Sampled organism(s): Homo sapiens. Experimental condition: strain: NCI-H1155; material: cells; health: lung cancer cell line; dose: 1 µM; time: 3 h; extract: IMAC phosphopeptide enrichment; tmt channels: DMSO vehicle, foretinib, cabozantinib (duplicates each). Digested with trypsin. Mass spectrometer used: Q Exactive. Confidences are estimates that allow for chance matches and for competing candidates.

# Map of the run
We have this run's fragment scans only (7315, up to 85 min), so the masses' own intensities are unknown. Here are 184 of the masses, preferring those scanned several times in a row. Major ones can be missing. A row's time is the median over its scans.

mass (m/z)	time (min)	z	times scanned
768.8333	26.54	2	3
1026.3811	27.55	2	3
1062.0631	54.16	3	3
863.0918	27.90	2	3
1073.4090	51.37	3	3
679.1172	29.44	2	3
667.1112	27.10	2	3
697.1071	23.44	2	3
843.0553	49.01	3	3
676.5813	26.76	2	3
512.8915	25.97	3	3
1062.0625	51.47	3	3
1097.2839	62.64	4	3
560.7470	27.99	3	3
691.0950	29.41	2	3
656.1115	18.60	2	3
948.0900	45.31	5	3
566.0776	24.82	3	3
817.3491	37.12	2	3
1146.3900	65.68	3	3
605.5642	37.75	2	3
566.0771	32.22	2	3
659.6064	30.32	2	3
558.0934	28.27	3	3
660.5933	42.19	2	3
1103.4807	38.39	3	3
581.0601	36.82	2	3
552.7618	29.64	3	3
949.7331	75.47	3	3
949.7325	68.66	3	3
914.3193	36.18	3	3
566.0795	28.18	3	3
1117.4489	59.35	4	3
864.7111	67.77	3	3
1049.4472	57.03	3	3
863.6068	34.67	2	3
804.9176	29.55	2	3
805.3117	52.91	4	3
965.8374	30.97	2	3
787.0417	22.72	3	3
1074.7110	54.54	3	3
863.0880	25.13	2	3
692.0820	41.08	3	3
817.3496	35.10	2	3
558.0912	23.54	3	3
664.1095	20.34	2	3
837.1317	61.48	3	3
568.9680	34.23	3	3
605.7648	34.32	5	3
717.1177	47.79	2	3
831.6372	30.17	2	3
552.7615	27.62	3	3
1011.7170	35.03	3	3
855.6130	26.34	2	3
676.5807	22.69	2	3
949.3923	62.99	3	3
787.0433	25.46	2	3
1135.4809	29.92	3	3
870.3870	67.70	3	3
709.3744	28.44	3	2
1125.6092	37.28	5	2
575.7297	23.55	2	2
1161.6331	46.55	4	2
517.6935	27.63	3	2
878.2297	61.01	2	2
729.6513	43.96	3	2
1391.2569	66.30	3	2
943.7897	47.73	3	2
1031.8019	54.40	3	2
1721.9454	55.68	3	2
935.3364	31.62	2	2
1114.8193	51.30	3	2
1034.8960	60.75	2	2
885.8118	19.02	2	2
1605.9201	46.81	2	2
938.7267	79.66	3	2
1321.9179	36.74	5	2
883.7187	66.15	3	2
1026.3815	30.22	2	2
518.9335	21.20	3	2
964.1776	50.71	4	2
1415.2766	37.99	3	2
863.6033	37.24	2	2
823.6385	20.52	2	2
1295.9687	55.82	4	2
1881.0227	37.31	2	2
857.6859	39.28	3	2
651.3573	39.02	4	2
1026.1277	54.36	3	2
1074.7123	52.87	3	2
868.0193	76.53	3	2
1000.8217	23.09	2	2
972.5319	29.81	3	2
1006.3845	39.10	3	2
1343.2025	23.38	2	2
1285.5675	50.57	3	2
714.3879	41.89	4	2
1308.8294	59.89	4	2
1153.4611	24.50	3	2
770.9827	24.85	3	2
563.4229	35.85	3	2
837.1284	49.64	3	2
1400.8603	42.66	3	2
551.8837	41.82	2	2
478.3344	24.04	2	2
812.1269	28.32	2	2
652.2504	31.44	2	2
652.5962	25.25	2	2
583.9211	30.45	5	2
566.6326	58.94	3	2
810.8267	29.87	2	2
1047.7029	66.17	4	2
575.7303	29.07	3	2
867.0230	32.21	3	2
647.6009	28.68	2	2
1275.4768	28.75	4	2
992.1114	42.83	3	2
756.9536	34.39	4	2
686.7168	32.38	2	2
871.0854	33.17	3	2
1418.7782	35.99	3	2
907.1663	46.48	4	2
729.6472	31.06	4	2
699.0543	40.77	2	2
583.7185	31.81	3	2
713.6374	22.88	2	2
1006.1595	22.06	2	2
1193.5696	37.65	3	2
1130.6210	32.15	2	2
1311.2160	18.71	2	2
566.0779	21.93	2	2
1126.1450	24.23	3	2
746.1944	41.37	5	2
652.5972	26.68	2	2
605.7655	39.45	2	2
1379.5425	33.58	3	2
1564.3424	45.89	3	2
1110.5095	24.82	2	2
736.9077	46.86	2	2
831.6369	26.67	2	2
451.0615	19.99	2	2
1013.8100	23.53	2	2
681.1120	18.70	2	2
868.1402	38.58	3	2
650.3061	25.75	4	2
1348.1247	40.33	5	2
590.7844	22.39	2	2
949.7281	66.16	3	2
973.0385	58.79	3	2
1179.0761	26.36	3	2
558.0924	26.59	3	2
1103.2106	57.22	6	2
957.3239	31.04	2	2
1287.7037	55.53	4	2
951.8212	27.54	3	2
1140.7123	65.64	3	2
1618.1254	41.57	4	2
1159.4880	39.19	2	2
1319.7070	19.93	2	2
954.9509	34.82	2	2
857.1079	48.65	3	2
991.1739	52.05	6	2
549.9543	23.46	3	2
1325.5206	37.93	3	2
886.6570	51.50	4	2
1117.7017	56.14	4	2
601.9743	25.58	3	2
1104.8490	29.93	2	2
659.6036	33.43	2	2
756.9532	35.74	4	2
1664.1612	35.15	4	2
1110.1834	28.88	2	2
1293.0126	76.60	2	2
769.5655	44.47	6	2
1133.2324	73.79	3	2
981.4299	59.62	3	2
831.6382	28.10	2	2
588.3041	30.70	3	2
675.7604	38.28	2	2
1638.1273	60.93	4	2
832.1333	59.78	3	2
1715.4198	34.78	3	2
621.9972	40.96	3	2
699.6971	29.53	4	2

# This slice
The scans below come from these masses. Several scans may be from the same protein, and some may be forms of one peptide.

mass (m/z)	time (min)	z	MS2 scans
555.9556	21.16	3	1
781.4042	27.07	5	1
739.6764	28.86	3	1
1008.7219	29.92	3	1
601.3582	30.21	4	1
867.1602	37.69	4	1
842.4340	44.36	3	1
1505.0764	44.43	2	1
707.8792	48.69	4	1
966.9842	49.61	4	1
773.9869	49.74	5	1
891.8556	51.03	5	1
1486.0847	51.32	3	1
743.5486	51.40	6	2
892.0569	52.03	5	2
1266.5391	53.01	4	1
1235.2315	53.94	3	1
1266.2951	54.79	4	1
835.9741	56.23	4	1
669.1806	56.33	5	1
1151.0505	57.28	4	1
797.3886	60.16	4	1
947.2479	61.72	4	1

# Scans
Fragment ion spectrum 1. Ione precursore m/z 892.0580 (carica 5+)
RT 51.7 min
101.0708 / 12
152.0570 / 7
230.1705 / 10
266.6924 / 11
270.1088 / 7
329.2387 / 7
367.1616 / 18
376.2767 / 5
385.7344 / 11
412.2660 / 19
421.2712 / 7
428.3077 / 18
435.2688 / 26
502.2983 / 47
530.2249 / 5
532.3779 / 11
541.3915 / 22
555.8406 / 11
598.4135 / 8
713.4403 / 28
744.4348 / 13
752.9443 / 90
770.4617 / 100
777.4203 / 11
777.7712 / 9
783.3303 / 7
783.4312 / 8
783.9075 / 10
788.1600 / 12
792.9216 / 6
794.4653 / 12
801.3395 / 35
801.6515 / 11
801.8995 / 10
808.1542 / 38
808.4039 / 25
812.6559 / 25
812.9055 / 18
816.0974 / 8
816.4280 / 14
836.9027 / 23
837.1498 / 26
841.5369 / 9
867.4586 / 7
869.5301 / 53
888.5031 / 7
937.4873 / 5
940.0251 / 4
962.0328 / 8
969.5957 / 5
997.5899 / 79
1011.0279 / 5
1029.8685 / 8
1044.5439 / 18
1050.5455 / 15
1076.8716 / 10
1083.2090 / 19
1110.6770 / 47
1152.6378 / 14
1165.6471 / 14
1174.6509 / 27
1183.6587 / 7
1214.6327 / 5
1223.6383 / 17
Ion assignments: {"y1 +K[+229.1629]": 376.2767, "y2 +R": 532.3779, "y2++": 266.6924, "y11++": 752.9443, "y11+++": 502.2983, "y14++ +STT[+79.9663]": 937.4873, "y15++ +F": 1011.0279, "y20++": 1223.6383, "y20+++": 816.0974, "b1 +[+229.1629]-V": 329.2387, "b2 +V": 428.3077, "b3 +L": 541.3915, "b4 +G": 598.4135, "b5 +D": 713.4403, "b6 +G": 770.4617, "b7 +V": 869.5301, "b8 +Q": 997.5899, "b9 +L": 1110.6770, "y11-NH3++": 744.4348, "y12-H3PO4++": 794.4653, "y14-H3PO4++": 888.5031, "y15-H3PO4++": 962.0328, "y20-H3PO4++": 1174.6509, "y20-H2O++": 1214.6327, "a7": 841.5369, "a8": 969.5957, "int PGD": 270.1088, "int PPGD": 367.1616, "int PPGDY": 530.2249, "imm Q": 101.0708, "whole tag": 230.1705, "y20+++ isotope": 816.4280}
Peptide call: [+229.1629]-VVLGDGVQLPPGDYSTT[+79.9663]PGGTLFSTT[+79.9663]PGGTRIIYDRK[+229.1629] at M+2 (0.50); alternatively [+229.1629]-VVLGDGVQLPPGDYS[+79.9663]TTPGGTLFSTT[+79.9663]PGGTRIIYDRK[+229.1629] at M+2 (0.15); alternatively [+229.1629]-VVLGDGVQLPPGDY[+79.9663]STTPGGTLFSTT[+79.9663]PGGTRIIYDRK[+229.1629] at M+2 (0.05)
Source protein: Eukaryotic translation initiation factor 4E-binding protein 1 (EIF4EBP1, Q13541), if the peptide is right

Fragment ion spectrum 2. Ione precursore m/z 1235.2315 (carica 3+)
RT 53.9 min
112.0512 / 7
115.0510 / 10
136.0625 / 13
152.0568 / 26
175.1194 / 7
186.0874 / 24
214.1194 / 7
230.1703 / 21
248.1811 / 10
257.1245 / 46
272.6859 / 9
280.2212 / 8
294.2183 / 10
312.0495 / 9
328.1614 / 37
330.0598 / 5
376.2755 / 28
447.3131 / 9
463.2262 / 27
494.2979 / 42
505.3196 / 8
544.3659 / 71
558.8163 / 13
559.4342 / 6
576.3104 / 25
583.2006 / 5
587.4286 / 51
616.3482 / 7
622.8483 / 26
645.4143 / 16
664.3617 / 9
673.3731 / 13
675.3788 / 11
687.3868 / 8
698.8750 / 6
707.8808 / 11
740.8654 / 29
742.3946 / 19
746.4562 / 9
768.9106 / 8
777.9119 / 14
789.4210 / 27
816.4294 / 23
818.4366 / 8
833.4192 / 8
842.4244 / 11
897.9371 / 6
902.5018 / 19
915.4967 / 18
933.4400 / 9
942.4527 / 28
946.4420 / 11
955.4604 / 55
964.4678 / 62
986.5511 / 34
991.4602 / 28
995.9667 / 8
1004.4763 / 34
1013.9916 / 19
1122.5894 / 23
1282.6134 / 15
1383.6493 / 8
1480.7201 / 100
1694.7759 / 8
Ion assignments: {"y1 +R": 175.1194, "y4 +SNS": 463.2262, "y5 +L": 576.3104, "y6 +V": 675.3788, "y7 +N": 789.4210, "y8 +L": 902.5018, "y10 +GY": 1122.5894, "y11 +C[+57.0215]": 1282.6134, "y13 +PT": 1480.7201, "y13++": 740.8654, "b1 +[+229.1629]-K[+229.1629]": 587.4286, "b1++": 294.2183, "b5++": 494.2979, "b6++ +E": 558.8163, "b7++ +Q": 622.8483, "b8++ +T": 673.3731, "b8-H2O++": 664.3617, "b9-H3PO4++": 707.8808, "a1": 559.4342, "whole tag": 230.1703}
Peptide call: [+229.1629]-K[+229.1629]PSTDEQTS[+79.9663]S[+79.9663]AEEDVPTC[+57.0215]GYLNVLSNSR at M+1 (0.85); alternatively [+229.1629]-K[+229.1629]PSTDEQT[+79.9663]SS[+79.9663]AEEDVPTC[+57.0215]GYLNVLSNSR at M+1 (0.10)
Source protein: Actin filament-associated protein 1 (AFAP1, Q8N556)

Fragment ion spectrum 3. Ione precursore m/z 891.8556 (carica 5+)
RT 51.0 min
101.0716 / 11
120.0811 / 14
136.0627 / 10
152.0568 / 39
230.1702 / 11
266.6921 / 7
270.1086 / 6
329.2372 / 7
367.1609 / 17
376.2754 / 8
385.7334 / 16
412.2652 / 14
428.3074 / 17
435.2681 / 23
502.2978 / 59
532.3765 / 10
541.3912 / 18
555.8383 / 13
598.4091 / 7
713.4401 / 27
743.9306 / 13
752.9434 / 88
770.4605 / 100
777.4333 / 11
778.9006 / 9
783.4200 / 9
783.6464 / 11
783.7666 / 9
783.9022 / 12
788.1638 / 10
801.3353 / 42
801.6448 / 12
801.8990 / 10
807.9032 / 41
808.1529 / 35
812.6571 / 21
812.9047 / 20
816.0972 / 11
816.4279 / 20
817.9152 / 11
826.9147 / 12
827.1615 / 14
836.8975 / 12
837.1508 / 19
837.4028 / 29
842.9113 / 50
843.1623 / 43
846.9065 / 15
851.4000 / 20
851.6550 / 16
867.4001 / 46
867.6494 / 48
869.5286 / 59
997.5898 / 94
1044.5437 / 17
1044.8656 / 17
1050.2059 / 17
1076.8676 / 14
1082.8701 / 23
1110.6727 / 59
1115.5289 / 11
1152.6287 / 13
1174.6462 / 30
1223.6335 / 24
Ion assignments: {"y1 +K[+229.1629]": 376.2754, "y2 +R": 532.3765, "y2++": 266.6921, "y11++": 752.9434, "y11+++": 502.2978, "y20++": 1223.6335, "y20+++": 816.0972, "y28+++": 1115.5289, "b1 +[+229.1629]-V": 329.2372, "b2 +V": 428.3074, "b3 +L": 541.3912, "b4 +G": 598.4091, "b5 +D": 713.4401, "b6 +G": 770.4605, "b7 +V": 869.5286, "b8 +Q": 997.5898, "b9 +L": 1110.6727, "y11-H2O++": 743.9306, "y20-H3PO4++": 1174.6462, "int PGD": 270.1086, "int PPGD": 367.1609, "imm Q": 101.0716, "imm F": 120.0811, "whole tag": 230.1702, "y20+++ isotope": 816.4279}
Peptide call: [+229.1629]-VVLGDGVQLPPGDYSTT[+79.9663]PGGTLFSTT[+79.9663]PGGTRIIYDRK[+229.1629] at M+1 (0.20); alternatively [+229.1629]-VVLGDGVQLPPGDYSTT[+79.9663]PGGTLFS[+79.9663]TTPGGTRIIYDRK[+229.1629] at M+1 (0.15); alternatively [+229.1629]-VVLGDGVQLPPGDYS[+79.9663]TTPGGTLFSTT[+79.9663]PGGTRIIYDRK[+229.1629] at M+1 (0.10); alternatively [+229.1629]-VVLGDGVQLPPGDYS[+79.9663]TTPGGTLFS[+79.9663]TTPGGTRIIYDRK[+229.1629] at M+1 (0.05)
Source protein: Eukaryotic translation initiation factor 4E-binding protein 1 (EIF4EBP1, Q13541), if the peptide is right

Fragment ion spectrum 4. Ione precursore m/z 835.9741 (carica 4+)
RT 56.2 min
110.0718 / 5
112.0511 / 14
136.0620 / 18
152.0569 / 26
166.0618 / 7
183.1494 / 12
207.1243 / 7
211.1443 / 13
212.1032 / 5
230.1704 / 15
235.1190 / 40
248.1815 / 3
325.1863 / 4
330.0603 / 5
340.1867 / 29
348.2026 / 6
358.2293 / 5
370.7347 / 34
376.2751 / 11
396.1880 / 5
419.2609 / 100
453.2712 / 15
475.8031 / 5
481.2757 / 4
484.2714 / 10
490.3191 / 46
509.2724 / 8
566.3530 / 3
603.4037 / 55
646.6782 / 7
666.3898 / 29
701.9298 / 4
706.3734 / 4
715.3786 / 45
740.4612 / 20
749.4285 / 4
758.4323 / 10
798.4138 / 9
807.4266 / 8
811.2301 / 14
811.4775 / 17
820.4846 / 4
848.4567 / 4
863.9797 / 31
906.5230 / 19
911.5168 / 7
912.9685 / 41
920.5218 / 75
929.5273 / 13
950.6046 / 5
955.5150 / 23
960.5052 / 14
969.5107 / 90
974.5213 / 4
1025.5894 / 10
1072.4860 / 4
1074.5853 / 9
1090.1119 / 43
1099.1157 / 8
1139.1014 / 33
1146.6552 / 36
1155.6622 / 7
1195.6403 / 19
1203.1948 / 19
Ion assignments: {"y1 +K[+229.1629]": 376.2751, "y2 +N": 490.3191, "y3 +I": 603.4037, "y4 +H": 740.4612, "y4++": 370.7347, "y5++ +P": 419.2609, "y6 +I": 950.6046, "y6++": 475.8031, "y10++": 701.9298, "b1 +[+229.1629]-Q": 358.2293, "b7": 1072.4860, "b8++ +K[+229.1629]": 715.3786, "b10++ +PS": 807.4266, "b12++ +PN": 912.9685, "b13++ +I": 969.5107, "b15++ +PI": 1074.5853, "b16++ +E": 1139.1014, "b17++ +L": 1195.6403, "y5-NH3": 820.4846, "b3-H3PO4": 484.2714, "b7-H3PO4": 974.5213, "b8-H3PO4++": 666.3898, "b8-H2O++": 706.3734, "b10-H3PO4++": 758.4323, "b10-H2O++": 798.4138, "b12-H3PO4++": 863.9797, "b13-H3PO4++": 920.5218, "b13-H2O++": 960.5052, "b15-H3PO4++": 1025.5894, "b16-H3PO4++": 1090.1119, "b17-H3PO4++": 1146.6552, "b18-H3PO4++": 1203.1948, "p-H3PO4++++": 811.2301, "int IP-CO": 183.1494, "int PH-CO": 207.1243, "int IP": 211.1443, "int PN": 212.1032, "int PH": 235.1190, "int PNI": 325.1863, "int PIE": 340.1867, "int IPH": 348.2026, "int PSPN": 396.1880, "int IPIE": 453.2712, "int PSPNI": 509.2724, "int PIELI": 566.3530, "imm H": 110.0718, "whole tag": 230.1704, "p-H3PO4++++ isotope": 811.4775}
Peptide call: [+229.1629]-QGS[+79.9663]FTIEK[+229.1629]PSPNIPIELIPHINK[+229.1629] at M+1 (0.75); alternatively [+229.1629]-QGSFT[+79.9663]IEK[+229.1629]PSPNIPIELIPHINK[+229.1629] at M+1 (0.25)
Source protein: Centrosomal protein of 170 kDa (CEP170, Q5SW79)

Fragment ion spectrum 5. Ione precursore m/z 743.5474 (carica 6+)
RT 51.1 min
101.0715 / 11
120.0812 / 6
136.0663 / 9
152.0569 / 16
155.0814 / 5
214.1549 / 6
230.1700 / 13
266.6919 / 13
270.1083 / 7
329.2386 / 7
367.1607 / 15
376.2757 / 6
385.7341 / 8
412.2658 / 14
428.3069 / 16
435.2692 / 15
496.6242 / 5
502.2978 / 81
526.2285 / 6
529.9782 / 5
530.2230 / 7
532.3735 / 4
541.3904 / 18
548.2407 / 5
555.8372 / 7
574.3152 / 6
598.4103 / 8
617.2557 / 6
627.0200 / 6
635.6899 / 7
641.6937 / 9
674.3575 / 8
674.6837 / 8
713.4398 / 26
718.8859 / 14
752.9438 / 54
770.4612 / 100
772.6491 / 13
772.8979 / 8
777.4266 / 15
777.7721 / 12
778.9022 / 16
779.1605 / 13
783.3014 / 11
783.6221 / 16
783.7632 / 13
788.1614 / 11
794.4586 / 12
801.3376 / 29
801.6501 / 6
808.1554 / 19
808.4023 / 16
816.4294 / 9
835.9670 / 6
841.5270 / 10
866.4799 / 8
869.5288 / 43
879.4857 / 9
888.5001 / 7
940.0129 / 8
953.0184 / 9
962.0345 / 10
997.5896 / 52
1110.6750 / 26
Ion assignments: {"y1 +K[+229.1629]": 376.2757, "y2 +R": 532.3735, "y2++": 266.6919, "y11++": 752.9438, "y11+++": 502.2978, "y15+++": 674.3575, "b1 +[+229.1629]-V": 329.2386, "b2 +V": 428.3069, "b3 +L": 541.3904, "b4 +G": 598.4103, "b5 +D": 713.4398, "b6 +G": 770.4612, "b7 +V": 869.5288, "b8 +Q": 997.5896, "b9 +L": 1110.6750, "y12-H3PO4++": 794.4586, "y14-H3PO4++": 888.5001, "y15-H3PO4++": 962.0345, "int PG": 155.0814, "int PGD": 270.1083, "int PPGD": 367.1607, "int PPGDY": 530.2230, "int PPGDYS": 617.2557, "imm Q": 101.0715, "imm F": 120.0812, "whole tag": 230.1700}
Peptide call: [+229.1629]-VVLGDGVQLPPGDYSTT[+79.9663]PGGTLFSTT[+79.9663]PGGTRIIYDRK[+229.1629] at M+2 (0.25); alternatively [+229.1629]-VVLGDGVQLPPGDYS[+79.9663]TTPGGTLFSTT[+79.9663]PGGTRIIYDRK[+229.1629] at M+2 (0.25); alternatively [+229.1629]-VVLGDGVQLPPGDY[+79.9663]STTPGGTLFSTT[+79.9663]PGGTRIIYDRK[+229.1629] at M+2 (0.10); alternatively [+229.1629]-VVLGDGVQLPPGDYSTTPGGT[+79.9663]LFSTT[+79.9663]PGGTRIIYDRK[+229.1629] at M+2 (0.10)
Source protein: Eukaryotic translation initiation factor 4E-binding protein 1 (EIF4EBP1, Q13541), if the peptide is right

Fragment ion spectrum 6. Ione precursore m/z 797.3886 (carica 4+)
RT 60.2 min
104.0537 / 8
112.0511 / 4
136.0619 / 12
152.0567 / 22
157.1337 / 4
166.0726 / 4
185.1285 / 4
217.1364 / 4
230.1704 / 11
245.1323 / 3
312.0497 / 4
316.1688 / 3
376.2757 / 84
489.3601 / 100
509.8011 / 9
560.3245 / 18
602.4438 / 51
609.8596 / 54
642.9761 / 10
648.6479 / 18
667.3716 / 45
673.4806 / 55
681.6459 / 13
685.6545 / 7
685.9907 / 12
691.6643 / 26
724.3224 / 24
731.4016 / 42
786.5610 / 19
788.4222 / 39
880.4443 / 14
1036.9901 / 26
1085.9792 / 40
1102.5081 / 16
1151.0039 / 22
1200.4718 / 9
Ion assignments: {"y1 +K[+229.1629]": 376.2757, "y2 +L": 489.3601, "y3 +I": 602.4438, "y4 +A": 673.4806, "y5 +L": 786.5610, "b5++": 509.8011, "b6++ +T": 560.3245, "b7++ +V": 609.8596, "b8++ +D": 667.3716, "b9++ +Q": 731.4016, "b10++ +N": 788.4222, "b12-H3PO4++": 880.4443, "b15-H3PO4++": 1085.9792, "int LA-CO": 157.1337, "int LA": 185.1285, "int ML-CO": 217.1364, "int ML": 245.1323, "int MLA": 316.1688, "imm M": 104.0537, "whole tag": 230.1704}
Peptide call: [+229.1629]-SK[+229.1629]QSETVDQNS[+79.9663]DS[+79.9663]DEMLAILK[+229.1629] at M+1 (0.99)
Source protein: Transcriptional regulator ATRX (ATRX, P46100)

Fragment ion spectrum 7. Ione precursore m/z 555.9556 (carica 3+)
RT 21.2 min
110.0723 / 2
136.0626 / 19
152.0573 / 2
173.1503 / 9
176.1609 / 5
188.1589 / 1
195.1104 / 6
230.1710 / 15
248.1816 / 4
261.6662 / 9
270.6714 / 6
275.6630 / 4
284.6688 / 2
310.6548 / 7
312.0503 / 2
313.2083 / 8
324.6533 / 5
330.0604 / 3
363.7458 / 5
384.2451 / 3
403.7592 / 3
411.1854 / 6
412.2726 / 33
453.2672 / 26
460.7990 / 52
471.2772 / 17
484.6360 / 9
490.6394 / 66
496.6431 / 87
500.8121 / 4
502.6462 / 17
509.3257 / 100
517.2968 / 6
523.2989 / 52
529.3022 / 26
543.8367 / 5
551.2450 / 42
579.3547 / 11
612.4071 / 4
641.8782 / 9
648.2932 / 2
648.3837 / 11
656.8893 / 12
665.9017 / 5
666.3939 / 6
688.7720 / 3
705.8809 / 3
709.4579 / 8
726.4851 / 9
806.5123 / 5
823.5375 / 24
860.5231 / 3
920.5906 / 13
Ion assignments: {"y4": 726.4851, "y4++": 363.7458, "y5 +P": 823.5375, "y5++": 412.2726, "y6 +P": 920.5906, "y6++": 460.7990, "y7++ +P": 509.3257, "b1 +[+229.1629]-T[+79.9663]": 411.1854, "y3-NH3": 612.4071, "y4-NH3": 709.4579, "y5-NH3": 806.5123, "y5-NH3++": 403.7592, "y7-NH3++": 500.8121, "y8-H3PO4++": 543.8367, "y9-H3PO4++": 579.3547, "b2-H3PO4": 384.2451, "b3-H3PO4": 551.2450, "b4-H3PO4": 648.2932, "p-H3PO4+++": 523.2989, "whole tag": 230.1710}
Peptide call: [+229.1629]-T[+79.9663]AS[+79.9663]PPPPPK[+229.1629]R (0.99)
Source protein: Serine/arginine repetitive matrix protein 1 (SRRM1, Q8IYB3)

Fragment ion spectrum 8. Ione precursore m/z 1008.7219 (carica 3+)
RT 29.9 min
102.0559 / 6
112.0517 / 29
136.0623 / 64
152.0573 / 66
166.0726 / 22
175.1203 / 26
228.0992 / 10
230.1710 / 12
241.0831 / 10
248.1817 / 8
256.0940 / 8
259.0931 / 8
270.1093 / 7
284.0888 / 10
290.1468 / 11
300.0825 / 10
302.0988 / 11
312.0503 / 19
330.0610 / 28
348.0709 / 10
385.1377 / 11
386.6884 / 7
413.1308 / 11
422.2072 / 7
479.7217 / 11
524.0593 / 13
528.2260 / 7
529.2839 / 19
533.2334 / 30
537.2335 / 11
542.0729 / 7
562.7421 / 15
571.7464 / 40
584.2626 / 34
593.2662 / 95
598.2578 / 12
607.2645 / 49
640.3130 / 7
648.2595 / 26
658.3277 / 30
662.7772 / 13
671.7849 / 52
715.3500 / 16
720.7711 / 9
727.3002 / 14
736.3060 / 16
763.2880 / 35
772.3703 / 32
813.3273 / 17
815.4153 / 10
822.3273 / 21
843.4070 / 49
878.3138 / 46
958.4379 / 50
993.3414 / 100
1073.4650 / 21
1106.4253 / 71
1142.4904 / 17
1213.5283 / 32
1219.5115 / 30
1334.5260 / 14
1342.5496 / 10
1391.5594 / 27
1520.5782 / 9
Ion assignments: {"y1 +R": 175.1203, "y2 +D": 290.1468, "y4 +NE": 533.2334, "y5 +D": 648.2595, "y6 +D": 763.2880, "y7 +D": 878.3138, "y8 +D": 993.3414, "y9 +L": 1106.4253, "y10 +L": 1219.5115, "y11 +D": 1334.5260, "y12 +G": 1391.5594, "int ADD": 302.0988, "imm E": 102.0559, "whole tag": 230.1710}
Peptide call: [+229.1629]-M[+15.9949]ES[+79.9663]EGGADDSAEEGDLLDDDDNEDR (0.85)
Source protein: Heterogeneous nuclear ribonucleoproteins C1/C2 (HNRNPC, P07910)

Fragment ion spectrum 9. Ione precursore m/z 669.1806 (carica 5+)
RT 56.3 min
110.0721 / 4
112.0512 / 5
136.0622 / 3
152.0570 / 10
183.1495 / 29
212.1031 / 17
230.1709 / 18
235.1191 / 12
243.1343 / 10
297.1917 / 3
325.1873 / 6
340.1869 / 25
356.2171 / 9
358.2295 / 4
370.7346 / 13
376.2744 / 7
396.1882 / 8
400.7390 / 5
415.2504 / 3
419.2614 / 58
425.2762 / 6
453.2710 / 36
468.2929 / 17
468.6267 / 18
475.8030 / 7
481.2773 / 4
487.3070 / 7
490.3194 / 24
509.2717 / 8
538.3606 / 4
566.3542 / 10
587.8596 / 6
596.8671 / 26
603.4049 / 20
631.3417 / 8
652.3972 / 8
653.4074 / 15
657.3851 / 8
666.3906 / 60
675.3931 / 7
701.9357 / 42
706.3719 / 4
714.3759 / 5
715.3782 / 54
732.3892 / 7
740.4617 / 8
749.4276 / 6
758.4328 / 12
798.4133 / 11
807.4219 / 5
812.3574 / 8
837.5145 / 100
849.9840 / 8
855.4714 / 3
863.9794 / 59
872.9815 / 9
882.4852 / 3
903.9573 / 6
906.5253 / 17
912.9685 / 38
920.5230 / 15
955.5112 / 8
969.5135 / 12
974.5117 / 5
Ion assignments: {"y1 +K[+229.1629]": 376.2744, "y2 +N": 490.3194, "y3 +I": 603.4049, "y4 +H": 740.4617, "y4++": 370.7346, "y5 +P": 837.5145, "y5++": 419.2614, "y6++ +I": 475.8030, "y8++ +EL": 596.8671, "y9++ +I": 653.4074, "y10++ +P": 701.9357, "y10+++": 468.2929, "b1 +[+229.1629]-Q": 358.2295, "b2 +G": 415.2504, "b8++": 715.3782, "b10++ +PS": 807.4219, "b12++ +PN": 912.9685, "b13++ +I": 969.5135, "y8-H2O++": 587.8596, "b4-H3PO4": 631.3417, "b5-H3PO4": 732.3892, "b5-H2O": 812.3574, "b7-H3PO4": 974.5117, "b8-H3PO4++": 666.3906, "b8-H2O++": 706.3719, "b10-H3PO4++": 758.4328, "b10-H2O++": 798.4133, "b12-H3PO4++": 863.9794, "b12-H2O++": 903.9573, "b13-H3PO4++": 920.5230, "int PN": 212.1031, "int PH": 235.1191, "int IE": 243.1343, "int PNI": 325.1873, "int PIE": 340.1869, "int IEL": 356.2171, "int PSPN": 396.1882, "int IPIE": 453.2710, "int EK[+229.1629]": 487.3070, "int PSPNI": 509.2717, "int PIELI": 566.3542, "imm H": 110.0721, "whole tag": 230.1709, "y10+++ isotope": 468.6267}
Peptide call: [+229.1629]-QGS[+79.9663]FTIEK[+229.1629]PSPNIPIELIPHINK[+229.1629] at M+2 (0.95); alternatively [+229.1629]-QGSFT[+79.9663]IEK[+229.1629]PSPNIPIELIPHINK[+229.1629] at M+2 (0.05)
Source protein: Centrosomal protein of 170 kDa (CEP170, Q5SW79)

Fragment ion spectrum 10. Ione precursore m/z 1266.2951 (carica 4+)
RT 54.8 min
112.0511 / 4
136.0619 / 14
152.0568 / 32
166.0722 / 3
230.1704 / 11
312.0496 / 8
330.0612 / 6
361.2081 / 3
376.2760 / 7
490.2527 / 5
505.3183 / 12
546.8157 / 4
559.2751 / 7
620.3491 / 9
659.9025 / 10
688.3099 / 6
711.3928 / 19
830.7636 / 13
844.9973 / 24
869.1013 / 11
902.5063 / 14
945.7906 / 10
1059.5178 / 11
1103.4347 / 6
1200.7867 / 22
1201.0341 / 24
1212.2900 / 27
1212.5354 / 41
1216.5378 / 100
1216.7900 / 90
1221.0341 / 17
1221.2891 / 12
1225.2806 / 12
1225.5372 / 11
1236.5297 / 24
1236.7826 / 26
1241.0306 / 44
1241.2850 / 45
Ion assignments: {"y1 +K[+229.1629]": 376.2760, "y2 +E": 505.3183, "y3 +D": 620.3491, "y5++ +K[+229.1629]D": 546.8157, "y7++ +LI": 659.9025, "y10++ +QLE": 844.9973, "y11++ +D": 902.5063, "y14+++ +RGD": 711.3928, "y17+++ +NED": 830.7636, "y18+++ +D": 869.1013, "y20+++ +DD": 945.7906, "y23+++ +LLD": 1059.5178, "whole tag": 230.1704}
Peptide call: [+229.1629]-M[+15.9949]ES[+79.9663]EGGADDS[+79.9663]AEEGDLLDDDDNEDRGDDQLELIK[+229.1629]DDEK[+229.1629] at M+1 (0.85)
Source protein: Heterogeneous nuclear ribonucleoproteins C1/C2 (HNRNPC, P07910)

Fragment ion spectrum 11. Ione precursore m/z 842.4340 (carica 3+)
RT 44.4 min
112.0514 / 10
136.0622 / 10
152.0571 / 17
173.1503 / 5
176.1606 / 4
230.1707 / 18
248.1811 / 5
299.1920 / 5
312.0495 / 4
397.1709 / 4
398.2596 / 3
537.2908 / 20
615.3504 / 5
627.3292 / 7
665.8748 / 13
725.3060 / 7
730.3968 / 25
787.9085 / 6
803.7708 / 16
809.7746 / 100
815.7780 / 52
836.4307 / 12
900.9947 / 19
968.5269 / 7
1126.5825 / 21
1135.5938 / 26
Ion assignments: {"y5": 537.2908, "y9++": 615.3504, "y10++ +T": 665.8748, "y11++ +E": 730.3968, "y12++ +D": 787.9085, "y14++ +LL": 900.9947, "b1 +[+229.1629]-S[+79.9663]": 397.1709, "b4 +VND": 725.3060, "b2-H3PO4": 398.2596, "b4-H3PO4": 627.3292, "b7-H3PO4": 968.5269, "p-H3PO4+++": 809.7746, "p-H2O+++": 836.4307, "whole tag": 230.1707}
Peptide call: [+229.1629]-S[+79.9663]VNDLLDETSTFK[+229.1629]PGHAR (0.90)
Source protein: Pleckstrin homology domain-containing family M member 3 (PLEKHM3, Q6ZWE6)

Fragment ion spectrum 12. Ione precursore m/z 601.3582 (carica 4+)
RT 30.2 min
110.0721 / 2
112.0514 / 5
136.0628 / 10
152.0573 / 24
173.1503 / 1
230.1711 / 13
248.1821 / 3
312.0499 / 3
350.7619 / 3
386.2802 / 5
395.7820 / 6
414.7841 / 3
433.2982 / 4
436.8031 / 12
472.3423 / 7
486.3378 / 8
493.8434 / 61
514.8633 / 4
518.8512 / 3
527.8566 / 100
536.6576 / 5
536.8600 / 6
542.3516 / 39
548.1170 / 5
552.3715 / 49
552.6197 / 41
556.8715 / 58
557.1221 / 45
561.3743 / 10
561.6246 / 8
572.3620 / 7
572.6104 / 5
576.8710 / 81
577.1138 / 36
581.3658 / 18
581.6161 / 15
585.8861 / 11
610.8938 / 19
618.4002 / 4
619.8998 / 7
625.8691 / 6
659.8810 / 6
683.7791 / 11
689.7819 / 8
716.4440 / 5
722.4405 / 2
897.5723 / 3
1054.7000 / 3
Ion assignments: {"y2 +GK[+229.1629]": 433.2982, "y3++ +K[+229.1629]": 395.7820, "y5++ +PV": 493.8434, "y7++ +PS[+79.9663]": 625.8691, "b2++ +[+229.1629]-LK[+229.1629]": 350.7619, "b3++ +A": 386.2802, "b4++ +T": 436.8031, "b5++ +V": 486.3378, "b6-H3PO4": 1054.7000, "b6-H3PO4++": 527.8566, "b8-H3PO4++": 659.8810, "whole tag": 230.1711}
Peptide call: [+229.1629]-LK[+229.1629]ATVT[+79.9663]PS[+79.9663]PVK[+229.1629]GK[+229.1629] (0.98)
Source protein: Nuclear ubiquitous casein and cyclin-dependent kinase substrate 1 (NUCKS1, Q9H1E3)

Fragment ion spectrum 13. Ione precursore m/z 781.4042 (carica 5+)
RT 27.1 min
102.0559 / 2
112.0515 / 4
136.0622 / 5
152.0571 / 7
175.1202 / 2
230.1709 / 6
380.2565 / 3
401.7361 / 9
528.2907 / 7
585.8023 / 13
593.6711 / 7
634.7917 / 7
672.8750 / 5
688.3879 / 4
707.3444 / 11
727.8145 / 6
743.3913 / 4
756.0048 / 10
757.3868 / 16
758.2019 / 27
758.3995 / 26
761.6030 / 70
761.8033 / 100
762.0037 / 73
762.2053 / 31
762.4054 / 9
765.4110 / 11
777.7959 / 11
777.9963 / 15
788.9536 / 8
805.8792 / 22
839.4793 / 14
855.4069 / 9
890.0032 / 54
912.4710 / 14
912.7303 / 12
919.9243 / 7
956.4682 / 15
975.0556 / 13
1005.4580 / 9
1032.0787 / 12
Ion assignments: {"y1 +R": 175.1202, "y4++ +QVK[+229.1629]": 380.2565, "y9++": 788.9536, "y10++ +T": 839.4793, "y11++ +T": 890.0032, "y11+++": 593.6711, "y13++ +GI": 975.0556, "y14++ +N": 1032.0787, "y14+++": 688.3879, "b5++": 401.7361, "b9++": 634.7917, "b14++": 855.4069, "b15++ +E": 919.9243, "b17++ +NG": 1005.4580, "b8-H3PO4++": 528.2907, "b9-H3PO4++": 585.8023, "b12-H3PO4++": 707.3444, "b17-H3PO4++": 956.4682, "imm E": 102.0559, "whole tag": 230.1709}
Peptide call: [+229.1629]-LSSERPS[+79.9663]SDGEGVVENGITTC[+57.0215]NGK[+229.1629]EQVK[+229.1629]R at M+2 (0.40); alternatively [+229.1629]-LSSERPSS[+79.9663]DGEGVVENGITTC[+57.0215]NGK[+229.1629]EQVK[+229.1629]R at M+2 (0.40); alternatively [+229.1629]-LS[+79.9663]SERPSSDGEGVVENGITTC[+57.0215]NGK[+229.1629]EQVK[+229.1629]R at M+2 (0.10); alternatively [+229.1629]-LSS[+79.9663]ERPSSDGEGVVENGITTC[+57.0215]NGK[+229.1629]EQVK[+229.1629]R at M+2 (0.05)
Source protein: Actin filament-associated protein 1 (AFAP1, Q8N556)

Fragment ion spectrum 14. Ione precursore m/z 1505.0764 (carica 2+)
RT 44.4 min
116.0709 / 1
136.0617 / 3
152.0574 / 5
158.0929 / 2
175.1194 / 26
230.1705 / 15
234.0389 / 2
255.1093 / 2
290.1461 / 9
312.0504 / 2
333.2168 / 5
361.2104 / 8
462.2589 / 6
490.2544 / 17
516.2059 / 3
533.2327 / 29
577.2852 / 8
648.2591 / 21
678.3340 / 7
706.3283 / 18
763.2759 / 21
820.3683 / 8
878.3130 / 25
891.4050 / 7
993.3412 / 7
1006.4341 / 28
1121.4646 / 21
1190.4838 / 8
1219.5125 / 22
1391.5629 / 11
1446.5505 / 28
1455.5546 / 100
Ion assignments: {"y1 +R": 175.1194, "y2 +D": 290.1461, "y4 +NE": 533.2327, "y5 +D": 648.2591, "y7 +DD": 878.3130, "y8 +D": 993.3412, "y10 +LL": 1219.5125, "y12 +GD": 1391.5629, "b1 +[+229.1629]-M": 361.2104, "b2 +E": 490.2544, "b3 +S": 577.2852, "b4 +E": 706.3283, "b6 +GG": 820.3683, "b7 +A": 891.4050, "b8 +D": 1006.4341, "b9 +D": 1121.4646, "y1-NH3": 158.0929, "y4-NH3": 516.2059, "b10-H3PO4": 1190.4838, "a1": 333.2168, "a2": 462.2589, "a4": 678.3340, "whole tag": 230.1705}
Peptide call: [+229.1629]-MESEGGADDS[+79.9663]AEEGDLLDDDDNEDR at M+1 (0.99)
Source protein: Heterogeneous nuclear ribonucleoproteins C1/C2 (HNRNPC, P07910)

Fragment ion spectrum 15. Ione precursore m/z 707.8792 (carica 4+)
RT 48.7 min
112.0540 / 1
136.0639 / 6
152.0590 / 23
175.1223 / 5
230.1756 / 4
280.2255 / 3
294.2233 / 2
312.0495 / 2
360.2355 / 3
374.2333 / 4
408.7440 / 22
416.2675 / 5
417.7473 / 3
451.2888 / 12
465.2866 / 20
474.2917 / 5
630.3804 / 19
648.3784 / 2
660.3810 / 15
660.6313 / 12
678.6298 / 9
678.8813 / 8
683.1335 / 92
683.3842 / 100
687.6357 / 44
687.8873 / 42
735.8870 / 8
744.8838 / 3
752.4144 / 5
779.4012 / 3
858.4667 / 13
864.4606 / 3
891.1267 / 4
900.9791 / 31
Ion assignments: {"y1 +R": 175.1223, "y5++": 416.2675, "y9++": 630.3804, "y10++ +D": 687.8873, "y11++ +E": 752.4144, "y14++ +PAE": 900.9791, "b1++ +[+229.1629]-K[+229.1629]": 294.2233, "b2++ +C[+57.0215]": 374.2333, "y10-H2O++": 678.8813, "b3-H3PO4++": 408.7440, "b4-H3PO4++": 465.2866, "b9-H3PO4++": 735.8870, "b10-H3PO4++": 779.4012, "p-H3PO4++++": 683.1335, "p-H3PO4++++ isotope": 683.3842}
Peptide call: [+229.1629]-K[+229.1629]C[+57.0215]S[+79.9663]LPAEEDSVLEK[+229.1629]LGER at M+1 (0.99)
Source protein: Microtubule-associated protein 4 (MAP4, P27816)

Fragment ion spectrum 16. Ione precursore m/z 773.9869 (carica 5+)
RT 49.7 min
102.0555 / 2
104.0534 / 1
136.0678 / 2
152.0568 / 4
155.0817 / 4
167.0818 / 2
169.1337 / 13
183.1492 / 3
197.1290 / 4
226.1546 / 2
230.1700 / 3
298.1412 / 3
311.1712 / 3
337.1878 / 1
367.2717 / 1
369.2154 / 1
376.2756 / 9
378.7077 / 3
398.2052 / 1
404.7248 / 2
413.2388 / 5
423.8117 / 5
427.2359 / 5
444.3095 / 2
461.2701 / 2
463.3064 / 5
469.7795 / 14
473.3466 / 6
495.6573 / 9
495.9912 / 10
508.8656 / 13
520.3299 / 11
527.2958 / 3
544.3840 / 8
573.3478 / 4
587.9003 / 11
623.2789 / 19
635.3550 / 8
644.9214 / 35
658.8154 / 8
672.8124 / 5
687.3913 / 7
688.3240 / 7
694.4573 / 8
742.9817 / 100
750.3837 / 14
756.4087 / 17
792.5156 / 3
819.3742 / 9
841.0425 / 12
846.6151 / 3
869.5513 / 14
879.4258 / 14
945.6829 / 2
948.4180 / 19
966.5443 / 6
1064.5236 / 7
Ion assignments: {"y1 +K[+229.1629]": 376.2756, "y2++ +K[+229.1629]": 367.2717, "y3 +L": 846.6151, "y3++": 423.8117, "y4 +V": 945.6829, "y4++": 473.3466, "y5++ +A": 508.8656, "y6++ +A": 544.3840, "y7++ +S": 587.9003, "y8++ +N": 644.9214, "y9++ +V": 694.4573, "y9+++": 463.3064, "y10++ +P": 742.9817, "y10+++": 495.6573, "y11++ +V": 792.5156, "y12++ +P": 841.0425, "y13++ +G": 869.5513, "b3 +[+229.1629]-TLE": 573.3478, "b4 +N": 687.3913, "b7 +S[+79.9663]PI": 1064.5236, "b5-H3PO4": 756.4087, "b7-H3PO4": 966.5443, "int GP": 155.0817, "int PV-CO": 169.1337, "int PV": 197.1290, "int PVN": 311.1712, "int PVNS": 398.2052, "imm E": 102.0555, "whole tag": 230.1700, "y10+++ isotope": 495.9912}
Peptide call: [+229.1629]-TLENS[+79.9663]PISS[+79.9663]C[+57.0215]DTSDTEGPVPVNSAAVLK[+229.1629]K[+229.1629] at M+2 (0.35); alternatively [+229.1629]-TLENS[+79.9663]PISSC[+57.0215]DTS[+79.9663]DTEGPVPVNSAAVLK[+229.1629]K[+229.1629] at M+2 (0.30); alternatively [+229.1629]-TLENS[+79.9663]PIS[+79.9663]SC[+57.0215]DTSDTEGPVPVNSAAVLK[+229.1629]K[+229.1629] at M+2 (0.15); alternatively [+229.1629]-TLENS[+79.9663]PISSC[+57.0215]DT[+79.9663]SDTEGPVPVNSAAVLK[+229.1629]K[+229.1629] at M+2 (0.10)
Source protein: Actin filament-associated protein 1 (AFAP1, Q8N556)

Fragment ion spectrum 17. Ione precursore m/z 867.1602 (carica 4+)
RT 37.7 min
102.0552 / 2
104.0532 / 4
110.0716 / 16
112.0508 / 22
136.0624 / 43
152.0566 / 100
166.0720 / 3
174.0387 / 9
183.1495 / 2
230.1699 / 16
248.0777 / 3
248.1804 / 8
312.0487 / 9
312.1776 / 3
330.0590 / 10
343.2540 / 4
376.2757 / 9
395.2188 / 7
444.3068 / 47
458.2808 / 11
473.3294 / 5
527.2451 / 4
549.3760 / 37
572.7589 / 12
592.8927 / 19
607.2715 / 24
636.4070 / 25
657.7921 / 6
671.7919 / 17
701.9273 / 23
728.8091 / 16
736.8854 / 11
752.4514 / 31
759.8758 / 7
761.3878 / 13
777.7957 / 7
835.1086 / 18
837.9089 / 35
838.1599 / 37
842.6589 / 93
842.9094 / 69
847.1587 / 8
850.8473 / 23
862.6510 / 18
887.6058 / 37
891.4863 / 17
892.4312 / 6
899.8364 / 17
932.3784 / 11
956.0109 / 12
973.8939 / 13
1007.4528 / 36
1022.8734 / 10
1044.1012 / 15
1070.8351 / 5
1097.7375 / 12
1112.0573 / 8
Ion assignments: {"y1 +K[+229.1629]": 376.2757, "y4 +PGK[+229.1629]": 887.6058, "y4++": 444.3068, "y6 +PL": 1097.7375, "y6++": 549.3760, "y7++ +S": 592.8927, "y8++ +S": 636.4070, "y9++ +M": 701.9273, "y10++ +T": 752.4514, "y13++ +EDY": 956.0109, "b1 +[+229.1629]-L": 343.2540, "b2 +D": 458.2808, "b5 +SSE": 761.3878, "b6 +M": 892.4312, "b7 +D": 1007.4528, "b8++ +H": 572.7589, "b11++ +S[+79.9663]EN": 777.7957, "b13++ +ED": 899.8364, "b9-H3PO4++": 607.2715, "b10-H3PO4++": 671.7919, "b11-H3PO4++": 728.8091, "b13-H3PO4++": 850.8473, "b14-H3PO4++": 932.3784, "p-NH3++++": 862.6510, "imm E": 102.0552, "imm M": 104.0532, "imm H": 110.0716, "whole tag": 230.1699}
Peptide call: [+229.1629]-LDSSEMDHS[+79.9663]ENEDYTMSSPLPGK[+229.1629]K[+229.1629] at M+1 (0.99)
Source protein: Sister chromatid cohesion protein PDS5 homolog B (PDS5B, Q9NTI5)

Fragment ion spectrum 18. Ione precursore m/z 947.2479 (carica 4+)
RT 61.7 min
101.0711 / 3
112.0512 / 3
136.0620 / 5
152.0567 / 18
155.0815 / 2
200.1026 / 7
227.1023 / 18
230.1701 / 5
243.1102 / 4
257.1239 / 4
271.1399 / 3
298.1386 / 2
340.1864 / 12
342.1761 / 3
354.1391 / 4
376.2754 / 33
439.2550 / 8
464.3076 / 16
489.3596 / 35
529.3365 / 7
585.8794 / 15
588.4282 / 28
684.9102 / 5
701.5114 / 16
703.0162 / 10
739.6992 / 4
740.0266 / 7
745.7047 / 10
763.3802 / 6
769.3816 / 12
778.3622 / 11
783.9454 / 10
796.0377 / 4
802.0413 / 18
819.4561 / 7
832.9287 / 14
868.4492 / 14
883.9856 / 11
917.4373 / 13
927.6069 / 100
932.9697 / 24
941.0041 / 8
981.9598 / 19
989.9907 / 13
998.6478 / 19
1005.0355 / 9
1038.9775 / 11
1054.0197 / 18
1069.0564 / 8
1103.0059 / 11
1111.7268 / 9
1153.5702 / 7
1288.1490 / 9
Ion assignments: {"y1 +K[+229.1629]": 376.2754, "y2 +I": 489.3596, "y3 +V": 588.4282, "y4 +I": 701.5114, "y6 +PE": 927.6069, "y6++": 464.3076, "y7 +A": 998.6478, "y8 +L": 1111.7268, "b5++": 529.3365, "b6++ +L": 585.8794, "b11++": 917.4373, "b12++ +E": 981.9598, "b13++ +N": 1038.9775, "b14++ +Q": 1103.0059, "b8-H3PO4++": 684.9102, "b10-H3PO4++": 832.9287, "b11-H3PO4++": 868.4492, "b12-H3PO4++": 932.9697, "b13-H3PO4++": 989.9907, "b14-H3PO4++": 1054.0197, "b16-H3PO4++": 1153.5702, "int QA": 200.1026, "int PE": 227.1023, "int NQ": 243.1102, "int QQ": 257.1239, "int AGAA": 271.1399, "int APE": 298.1386, "int PEI": 340.1864, "int PEIV": 439.2550, "imm Q": 101.0711, "whole tag": 230.1701}
Peptide call: [+229.1629]-IK[+229.1629]EEVLS[+79.9663]ES[+79.9663]EAENQQAGAAALAPEIVIK[+229.1629] at M+1 (0.99)
Source protein: Anaphase-promoting complex subunit 4 (ANAPC4, Q9UJX5)

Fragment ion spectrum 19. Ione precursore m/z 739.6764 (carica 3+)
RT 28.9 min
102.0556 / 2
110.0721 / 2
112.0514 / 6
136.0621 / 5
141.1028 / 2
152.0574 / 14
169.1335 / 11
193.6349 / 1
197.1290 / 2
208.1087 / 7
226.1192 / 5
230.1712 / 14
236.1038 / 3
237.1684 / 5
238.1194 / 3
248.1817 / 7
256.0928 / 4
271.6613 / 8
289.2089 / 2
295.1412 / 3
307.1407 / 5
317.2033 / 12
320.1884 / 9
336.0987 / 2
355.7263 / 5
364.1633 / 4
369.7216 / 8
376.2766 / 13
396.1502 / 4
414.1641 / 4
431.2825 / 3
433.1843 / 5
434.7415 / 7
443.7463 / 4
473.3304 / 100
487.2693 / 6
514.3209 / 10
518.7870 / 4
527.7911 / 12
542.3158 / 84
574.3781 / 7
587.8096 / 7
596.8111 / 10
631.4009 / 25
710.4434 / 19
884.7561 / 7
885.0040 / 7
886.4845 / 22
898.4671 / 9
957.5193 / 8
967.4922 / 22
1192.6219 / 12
Ion assignments: {"y1 +K[+229.1629]": 376.2766, "y2 +P": 473.3304, "y2++": 237.1684, "y3 +T": 574.3781, "y4 +G": 631.4009, "b1 +[+229.1629]-S": 317.2033, "b3 +PQ": 542.3158, "b6 +PVC[+57.0215]": 898.4671, "y7-H3PO4": 886.4845, "y7-H3PO4++": 443.7463, "y8-H3PO4": 957.5193, "y9-H3PO4++": 527.7911, "b7-H3PO4": 967.4922, "a1": 289.2089, "a3": 514.3209, "int PV-CO": 169.1335, "int PV": 197.1290, "int PQ": 226.1192, "int S[+79.9663]PA": 336.0987, "imm E": 102.0556, "whole tag": 230.1712}
Peptide call: [+229.1629]-SPQPVC[+57.0215]S[+79.9663]PAGS[+79.9663]EGTPK[+229.1629] (0.99)
Source protein: Nipped-B-like protein (NIPBL, Q6KC79)

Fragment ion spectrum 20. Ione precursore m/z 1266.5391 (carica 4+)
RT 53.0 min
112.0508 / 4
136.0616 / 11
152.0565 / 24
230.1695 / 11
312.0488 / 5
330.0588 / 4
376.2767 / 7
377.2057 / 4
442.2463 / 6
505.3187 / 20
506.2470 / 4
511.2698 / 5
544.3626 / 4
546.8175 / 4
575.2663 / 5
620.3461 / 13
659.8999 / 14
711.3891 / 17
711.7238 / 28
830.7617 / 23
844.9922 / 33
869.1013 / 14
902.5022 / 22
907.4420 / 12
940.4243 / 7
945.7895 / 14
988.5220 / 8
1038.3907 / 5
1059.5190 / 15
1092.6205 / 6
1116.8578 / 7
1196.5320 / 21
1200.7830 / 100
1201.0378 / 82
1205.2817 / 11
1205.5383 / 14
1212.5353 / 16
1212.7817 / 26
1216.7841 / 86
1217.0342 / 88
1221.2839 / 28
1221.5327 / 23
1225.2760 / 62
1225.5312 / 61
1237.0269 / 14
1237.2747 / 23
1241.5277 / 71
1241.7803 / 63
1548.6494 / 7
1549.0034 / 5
Ion assignments: {"y1 +K[+229.1629]": 376.2767, "y2 +E": 505.3187, "y3 +D": 620.3461, "y5 +K[+229.1629]D": 1092.6205, "y5++": 546.8175, "y7++ +LI": 659.8999, "y10++ +QLE": 844.9922, "y11++ +D": 902.5022, "y13++ +GD": 988.5220, "y14+++ +R": 711.3891, "y17+++ +NED": 830.7617, "y18+++ +D": 869.1013, "y19+++ +D": 907.4420, "y20+++ +D": 945.7895, "y23+++ +LLD": 1059.5190, "y25+++ +GD": 1116.8578, "b1 +[+229.1629]-M[+15.9949]": 377.2057, "b2 +E": 506.2470, "b2-CH4SO": 442.2463, "b3-H3PO4": 575.2663, "b8-CH4SO": 1038.3907, "p-H3PO4++++": 1241.5277, "whole tag": 230.1695, "y14+++ isotope": 711.7238, "p-H3PO4++++ isotope": 1241.7803}
Peptide call: [+229.1629]-M[+15.9949]ES[+79.9663]EGGADDS[+79.9663]AEEGDLLDDDDNEDRGDDQLELIK[+229.1629]DDEK[+229.1629] at M+2 (0.75); alternatively [+229.1629]-M[+15.9949]ES[+79.9663]EGGADDS[+79.9663]AEEGDLLDDDDN[+0.9840]EDRGDDQLELIK[+229.1629]DDEK[+229.1629] at M+1 (0.15)
Source protein: Heterogeneous nuclear ribonucleoproteins C1/C2 (HNRNPC, P07910)

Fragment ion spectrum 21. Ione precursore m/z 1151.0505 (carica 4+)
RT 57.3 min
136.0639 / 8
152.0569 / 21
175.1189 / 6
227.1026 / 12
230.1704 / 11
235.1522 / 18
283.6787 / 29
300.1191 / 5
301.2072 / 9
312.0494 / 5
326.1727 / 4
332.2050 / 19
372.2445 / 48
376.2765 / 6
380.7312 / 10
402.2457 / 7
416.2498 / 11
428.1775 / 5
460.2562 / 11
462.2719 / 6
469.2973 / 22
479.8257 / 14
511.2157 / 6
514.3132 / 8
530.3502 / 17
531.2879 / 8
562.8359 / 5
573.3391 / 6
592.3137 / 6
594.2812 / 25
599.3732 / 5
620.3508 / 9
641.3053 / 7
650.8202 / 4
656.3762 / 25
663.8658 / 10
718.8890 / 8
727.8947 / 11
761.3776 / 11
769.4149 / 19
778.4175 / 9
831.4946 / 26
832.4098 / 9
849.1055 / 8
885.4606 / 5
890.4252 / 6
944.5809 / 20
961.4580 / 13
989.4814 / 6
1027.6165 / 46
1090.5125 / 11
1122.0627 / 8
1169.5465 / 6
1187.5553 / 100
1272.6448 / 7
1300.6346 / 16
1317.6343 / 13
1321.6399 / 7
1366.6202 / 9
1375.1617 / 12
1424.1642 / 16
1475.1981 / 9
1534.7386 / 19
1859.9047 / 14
Ion assignments: {"y1 +R": 175.1189, "y4 +AGV": 402.2457, "y5 +E": 531.2879, "y7 +TE": 761.3776, "y8 +A": 832.4098, "y9 +E": 961.4580, "y11 +PE": 1187.5553, "y11++": 594.2812, "y12 +L": 1300.6346, "y12++": 650.8202, "y14 +SF": 1534.7386, "y17 +PEV": 1859.9047, "y23++": 1424.1642, "b1 +[+229.1629]-A": 301.2072, "b2 +A": 372.2445, "b3 +P": 469.2973, "b7": 831.4946, "b8 +L": 944.5809, "y11-H2O": 1169.5465, "y23-H3PO4++": 1375.1617, "b9-H3PO4": 1027.6165, "b21-H3PO4++": 1321.6399, "int PE": 227.1026, "int PDS": 300.1191, "int PEV": 326.1727, "int PDSQ": 428.1775, "int PPPPA": 460.2562, "int PPPPAL": 573.3391, "whole tag": 230.1704}
Peptide call: [+229.1629]-AAPPPPALT[+79.9663]PDSQTVDSSC[+57.0215]K[+229.1629]T[+79.9663]PEVSFLPEEATEEAGVR at M+2 (0.45); alternatively [+229.1629]-AAPPPPALT[+79.9663]PDSQTVDSS[+79.9663]C[+57.0215]K[+229.1629]TPEVSFLPEEATEEAGVR at M+2 (0.30); alternatively [+229.1629]-AAPPPPALT[+79.9663]PDSQTVDS[+79.9663]SC[+57.0215]K[+229.1629]TPEVSFLPEEATEEAGVR at M+2 (0.25)
Source protein: Splicing factor, arginine/serine-rich 19 (SCAF1, Q9H7N4)

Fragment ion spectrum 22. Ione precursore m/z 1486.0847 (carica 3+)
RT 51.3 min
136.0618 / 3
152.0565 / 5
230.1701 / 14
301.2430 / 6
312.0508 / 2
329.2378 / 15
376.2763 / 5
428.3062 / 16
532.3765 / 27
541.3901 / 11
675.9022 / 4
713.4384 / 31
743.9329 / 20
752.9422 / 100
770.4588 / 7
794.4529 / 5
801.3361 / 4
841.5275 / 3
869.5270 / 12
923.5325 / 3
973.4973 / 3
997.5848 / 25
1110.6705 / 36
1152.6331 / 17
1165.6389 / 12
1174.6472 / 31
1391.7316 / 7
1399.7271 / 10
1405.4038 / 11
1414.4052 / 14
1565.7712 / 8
Ion assignments: {"y1 +K[+229.1629]": 376.2763, "y2 +R": 532.3765, "y9++": 675.9022, "y11++ +PG": 752.9422, "b1 +[+229.1629]-V": 329.2378, "b2 +V": 428.3062, "b3 +L": 541.3901, "b5 +GD": 713.4384, "b6 +G": 770.4588, "b7 +V": 869.5270, "b8 +Q": 997.5848, "b9 +L": 1110.6705, "y11-H2O++": 743.9329, "y12-H3PO4++": 794.4529, "y20-H3PO4++": 1174.6472, "a1": 301.2430, "a7": 841.5275, "whole tag": 230.1701}
Peptide call: [+229.1629]-VVLGDGVQLPPGDYSTT[+79.9663]PGGTLFSTT[+79.9663]PGGTRIIYDRK[+229.1629] at M+2 (0.40); alternatively [+229.1629]-VVLGDGVQLPPGDYS[+79.9663]TTPGGTLFSTT[+79.9663]PGGTRIIYDRK[+229.1629] at M+2 (0.15); alternatively [+229.1629]-VVLGDGVQLPPGDY[+79.9663]STTPGGTLFSTT[+79.9663]PGGTRIIYDRK[+229.1629] at M+2 (0.10); alternatively [+229.1629]-VVLGDGVQLPPGDYST[+79.9663]TPGGTLFSTT[+79.9663]PGGTRIIYDRK[+229.1629] at M+2 (0.05)
Source protein: Eukaryotic translation initiation factor 4E-binding protein 1 (EIF4EBP1, Q13541), if the peptide is right

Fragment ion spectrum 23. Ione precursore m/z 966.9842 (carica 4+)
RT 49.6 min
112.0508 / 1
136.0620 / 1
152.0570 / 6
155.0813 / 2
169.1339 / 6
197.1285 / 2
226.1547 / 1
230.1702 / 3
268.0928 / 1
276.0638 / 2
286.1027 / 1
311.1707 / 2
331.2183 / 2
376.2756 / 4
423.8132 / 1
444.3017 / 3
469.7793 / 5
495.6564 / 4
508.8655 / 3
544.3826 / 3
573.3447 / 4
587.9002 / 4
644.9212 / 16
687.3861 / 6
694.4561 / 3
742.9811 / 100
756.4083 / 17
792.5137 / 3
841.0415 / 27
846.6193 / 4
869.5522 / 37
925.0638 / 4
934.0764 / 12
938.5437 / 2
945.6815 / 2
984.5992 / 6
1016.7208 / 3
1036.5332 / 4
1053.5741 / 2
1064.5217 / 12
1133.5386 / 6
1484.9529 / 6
Ion assignments: {"y1 +K[+229.1629]": 376.2756, "y3 +LK[+229.1629]": 846.6193, "y3++": 423.8132, "y4 +V": 945.6815, "y5 +A": 1016.7208, "y5++": 508.8655, "y6++ +A": 544.3826, "y7++ +S": 587.9002, "y8++ +N": 644.9212, "y9++ +V": 694.4561, "y10 +P": 1484.9529, "y10++": 742.9811, "y10+++": 495.6564, "y11++ +V": 792.5137, "y12++ +P": 841.0415, "y13++ +G": 869.5522, "y14++ +E": 934.0764, "y15++ +T": 984.5992, "b1 +[+229.1629]-T": 331.2183, "b2 +L": 444.3017, "b3 +E": 573.3447, "b4 +N": 687.3861, "b7 +S[+79.9663]PI": 1064.5217, "y14-H2O++": 925.0638, "b5-H3PO4": 756.4083, "b8-H3PO4": 1053.5741, "b8-H2O": 1133.5386, "a7": 1036.5332, "int GP": 155.0813, "int PV-CO": 169.1339, "int PV": 197.1285, "int C[+57.0215]D": 276.0638, "int PVN": 311.1707, "whole tag": 230.1702}
Peptide call: [+229.1629]-TLENS[+79.9663]PISS[+79.9663]C[+57.0215]DTSDTEGPVPVNSAAVLK[+229.1629]K[+229.1629] at M+1 (0.35); alternatively [+229.1629]-TLENS[+79.9663]PISSC[+57.0215]DTS[+79.9663]DTEGPVPVNSAAVLK[+229.1629]K[+229.1629] at M+1 (0.35); alternatively [+229.1629]-TLENS[+79.9663]PISSC[+57.0215]DT[+79.9663]SDTEGPVPVNSAAVLK[+229.1629]K[+229.1629] at M+1 (0.15); alternatively [+229.1629]-TLENS[+79.9663]PIS[+79.9663]SC[+57.0215]DTSDTEGPVPVNSAAVLK[+229.1629]K[+229.1629] at M+1 (0.15)
Source protein: Actin filament-associated protein 1 (AFAP1, Q8N556)

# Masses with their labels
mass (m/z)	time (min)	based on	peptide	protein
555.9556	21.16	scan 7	[+229.1629]-T[+79.9663]AS[+79.9663]PPPPPK[+229.1629]R	SRRM1
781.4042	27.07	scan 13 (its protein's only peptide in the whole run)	[+229.1629]-LSSERPS[+79.9663]SDGEGVVENGITTC[+57.0215]NGK[+229.1629]EQVK[+229.1629]R at M+2 (site uncertain)	AFAP1 (rests on one peptide)
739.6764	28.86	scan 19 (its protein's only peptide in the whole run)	[+229.1629]-SPQPVC[+57.0215]S[+79.9663]PAGS[+79.9663]EGTPK[+229.1629]	NIPBL (rests on one peptide)
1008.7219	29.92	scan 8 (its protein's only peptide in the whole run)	[+229.1629]-M[+15.9949]ES[+79.9663]EGGADDSAEEGDLLDDDDNEDR	HNRNPC (rests on one peptide)
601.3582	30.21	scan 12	[+229.1629]-LK[+229.1629]ATVT[+79.9663]PS[+79.9663]PVK[+229.1629]GK[+229.1629]	NUCKS1
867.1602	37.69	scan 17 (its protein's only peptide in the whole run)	[+229.1629]-LDSSEMDHS[+79.9663]ENEDYTMSSPLPGK[+229.1629]K[+229.1629] at M+1	PDS5B (rests on one peptide)
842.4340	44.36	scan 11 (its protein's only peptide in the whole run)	[+229.1629]-S[+79.9663]VNDLLDETSTFK[+229.1629]PGHAR	PLEKHM3 (rests on one peptide)
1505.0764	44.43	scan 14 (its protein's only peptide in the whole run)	[+229.1629]-MESEGGADDS[+79.9663]AEEGDLLDDDDNEDR at M+1	HNRNPC (rests on one peptide)
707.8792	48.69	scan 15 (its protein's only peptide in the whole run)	[+229.1629]-K[+229.1629]C[+57.0215]S[+79.9663]LPAEEDSVLEK[+229.1629]LGER at M+1	MAP4 (rests on one peptide)
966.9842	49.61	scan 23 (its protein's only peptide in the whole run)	[+229.1629]-TLENS[+79.9663]PISS[+79.9663]C[+57.0215]DTSDTEGPVPVNSAAVLK[+229.1629]K[+229.1629] at M+1 (site uncertain)	AFAP1 (rests on one peptide)
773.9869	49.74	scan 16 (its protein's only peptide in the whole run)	[+229.1629]-TLENS[+79.9663]PISS[+79.9663]C[+57.0215]DTSDTEGPVPVNSAAVLK[+229.1629]K[+229.1629] at M+2 (site uncertain)	AFAP1 (rests on one peptide)
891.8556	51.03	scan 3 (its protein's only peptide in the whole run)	[+229.1629]-VVLGDGVQLPPGDYSTT[+79.9663]PGGTLFSTT[+79.9663]PGGTRIIYDRK[+229.1629] at M+1 (only a guess)	EIF4EBP1, if the peptide is right (rests on one peptide)
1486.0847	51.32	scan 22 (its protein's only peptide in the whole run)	[+229.1629]-VVLGDGVQLPPGDYSTT[+79.9663]PGGTLFSTT[+79.9663]PGGTRIIYDRK[+229.1629] at M+2 (only a guess)	EIF4EBP1, if the peptide is right (rests on one peptide)
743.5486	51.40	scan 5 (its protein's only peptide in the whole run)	[+229.1629]-VVLGDGVQLPPGDYSTT[+79.9663]PGGTLFSTT[+79.9663]PGGTRIIYDRK[+229.1629] at M+2 (only a guess)	EIF4EBP1, if the peptide is right (rests on one peptide)
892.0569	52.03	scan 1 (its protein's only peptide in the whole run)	[+229.1629]-VVLGDGVQLPPGDYSTT[+79.9663]PGGTLFSTT[+79.9663]PGGTRIIYDRK[+229.1629] at M+2 (uncertain)	EIF4EBP1, if the peptide is right (rests on one peptide)
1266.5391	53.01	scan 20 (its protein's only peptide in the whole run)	[+229.1629]-M[+15.9949]ES[+79.9663]EGGADDS[+79.9663]AEEGDLLDDDDNEDRGDDQLELIK[+229.1629]DDEK[+229.1629] at M+2 (uncertain)	HNRNPC (rests on one peptide)
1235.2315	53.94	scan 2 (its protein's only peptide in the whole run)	[+229.1629]-K[+229.1629]PSTDEQTS[+79.9663]S[+79.9663]AEEDVPTC[+57.0215]GYLNVLSNSR at M+1 (site uncertain)	AFAP1 (rests on one peptide)
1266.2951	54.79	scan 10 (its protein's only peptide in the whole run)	[+229.1629]-M[+15.9949]ES[+79.9663]EGGADDS[+79.9663]AEEGDLLDDDDNEDRGDDQLELIK[+229.1629]DDEK[+229.1629] at M+1	HNRNPC (rests on one peptide)
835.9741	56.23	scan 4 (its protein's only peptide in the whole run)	[+229.1629]-QGS[+79.9663]FTIEK[+229.1629]PSPNIPIELIPHINK[+229.1629] at M+1 (site uncertain)	CEP170 (rests on one peptide)
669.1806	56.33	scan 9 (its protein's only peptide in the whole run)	[+229.1629]-QGS[+79.9663]FTIEK[+229.1629]PSPNIPIELIPHINK[+229.1629] at M+2 (site uncertain)	CEP170 (rests on one peptide)
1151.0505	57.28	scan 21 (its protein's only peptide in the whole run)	[+229.1629]-AAPPPPALT[+79.9663]PDSQTVDSSC[+57.0215]K[+229.1629]T[+79.9663]PEVSFLPEEATEEAGVR at M+2 (site uncertain)	SCAF1 (rests on one peptide)
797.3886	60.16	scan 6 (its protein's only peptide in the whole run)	[+229.1629]-SK[+229.1629]QSETVDQNS[+79.9663]DS[+79.9663]DEMLAILK[+229.1629] at M+1	ATRX (rests on one peptide)
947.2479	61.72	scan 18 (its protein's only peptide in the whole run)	[+229.1629]-IK[+229.1629]EEVLS[+79.9663]ES[+79.9663]EAENQQAGAAALAPEIVIK[+229.1629] at M+1	ANAPC4 (rests on one peptide)

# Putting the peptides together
- Scans 2, 13, 16 and 23: 3 peptides of Actin filament-associated protein 1 (AFAP1, Q8N556). These scans cover residues 276-304, 334-361 and 675-703 of its 730 residues.
- Scans 8, 10, 14 and 20: 2 peptides of Heterogeneous nuclear ribonucleoproteins C1/C2 (HNRNPC, P07910). These scans cover residues 251-288 of its 306 residues.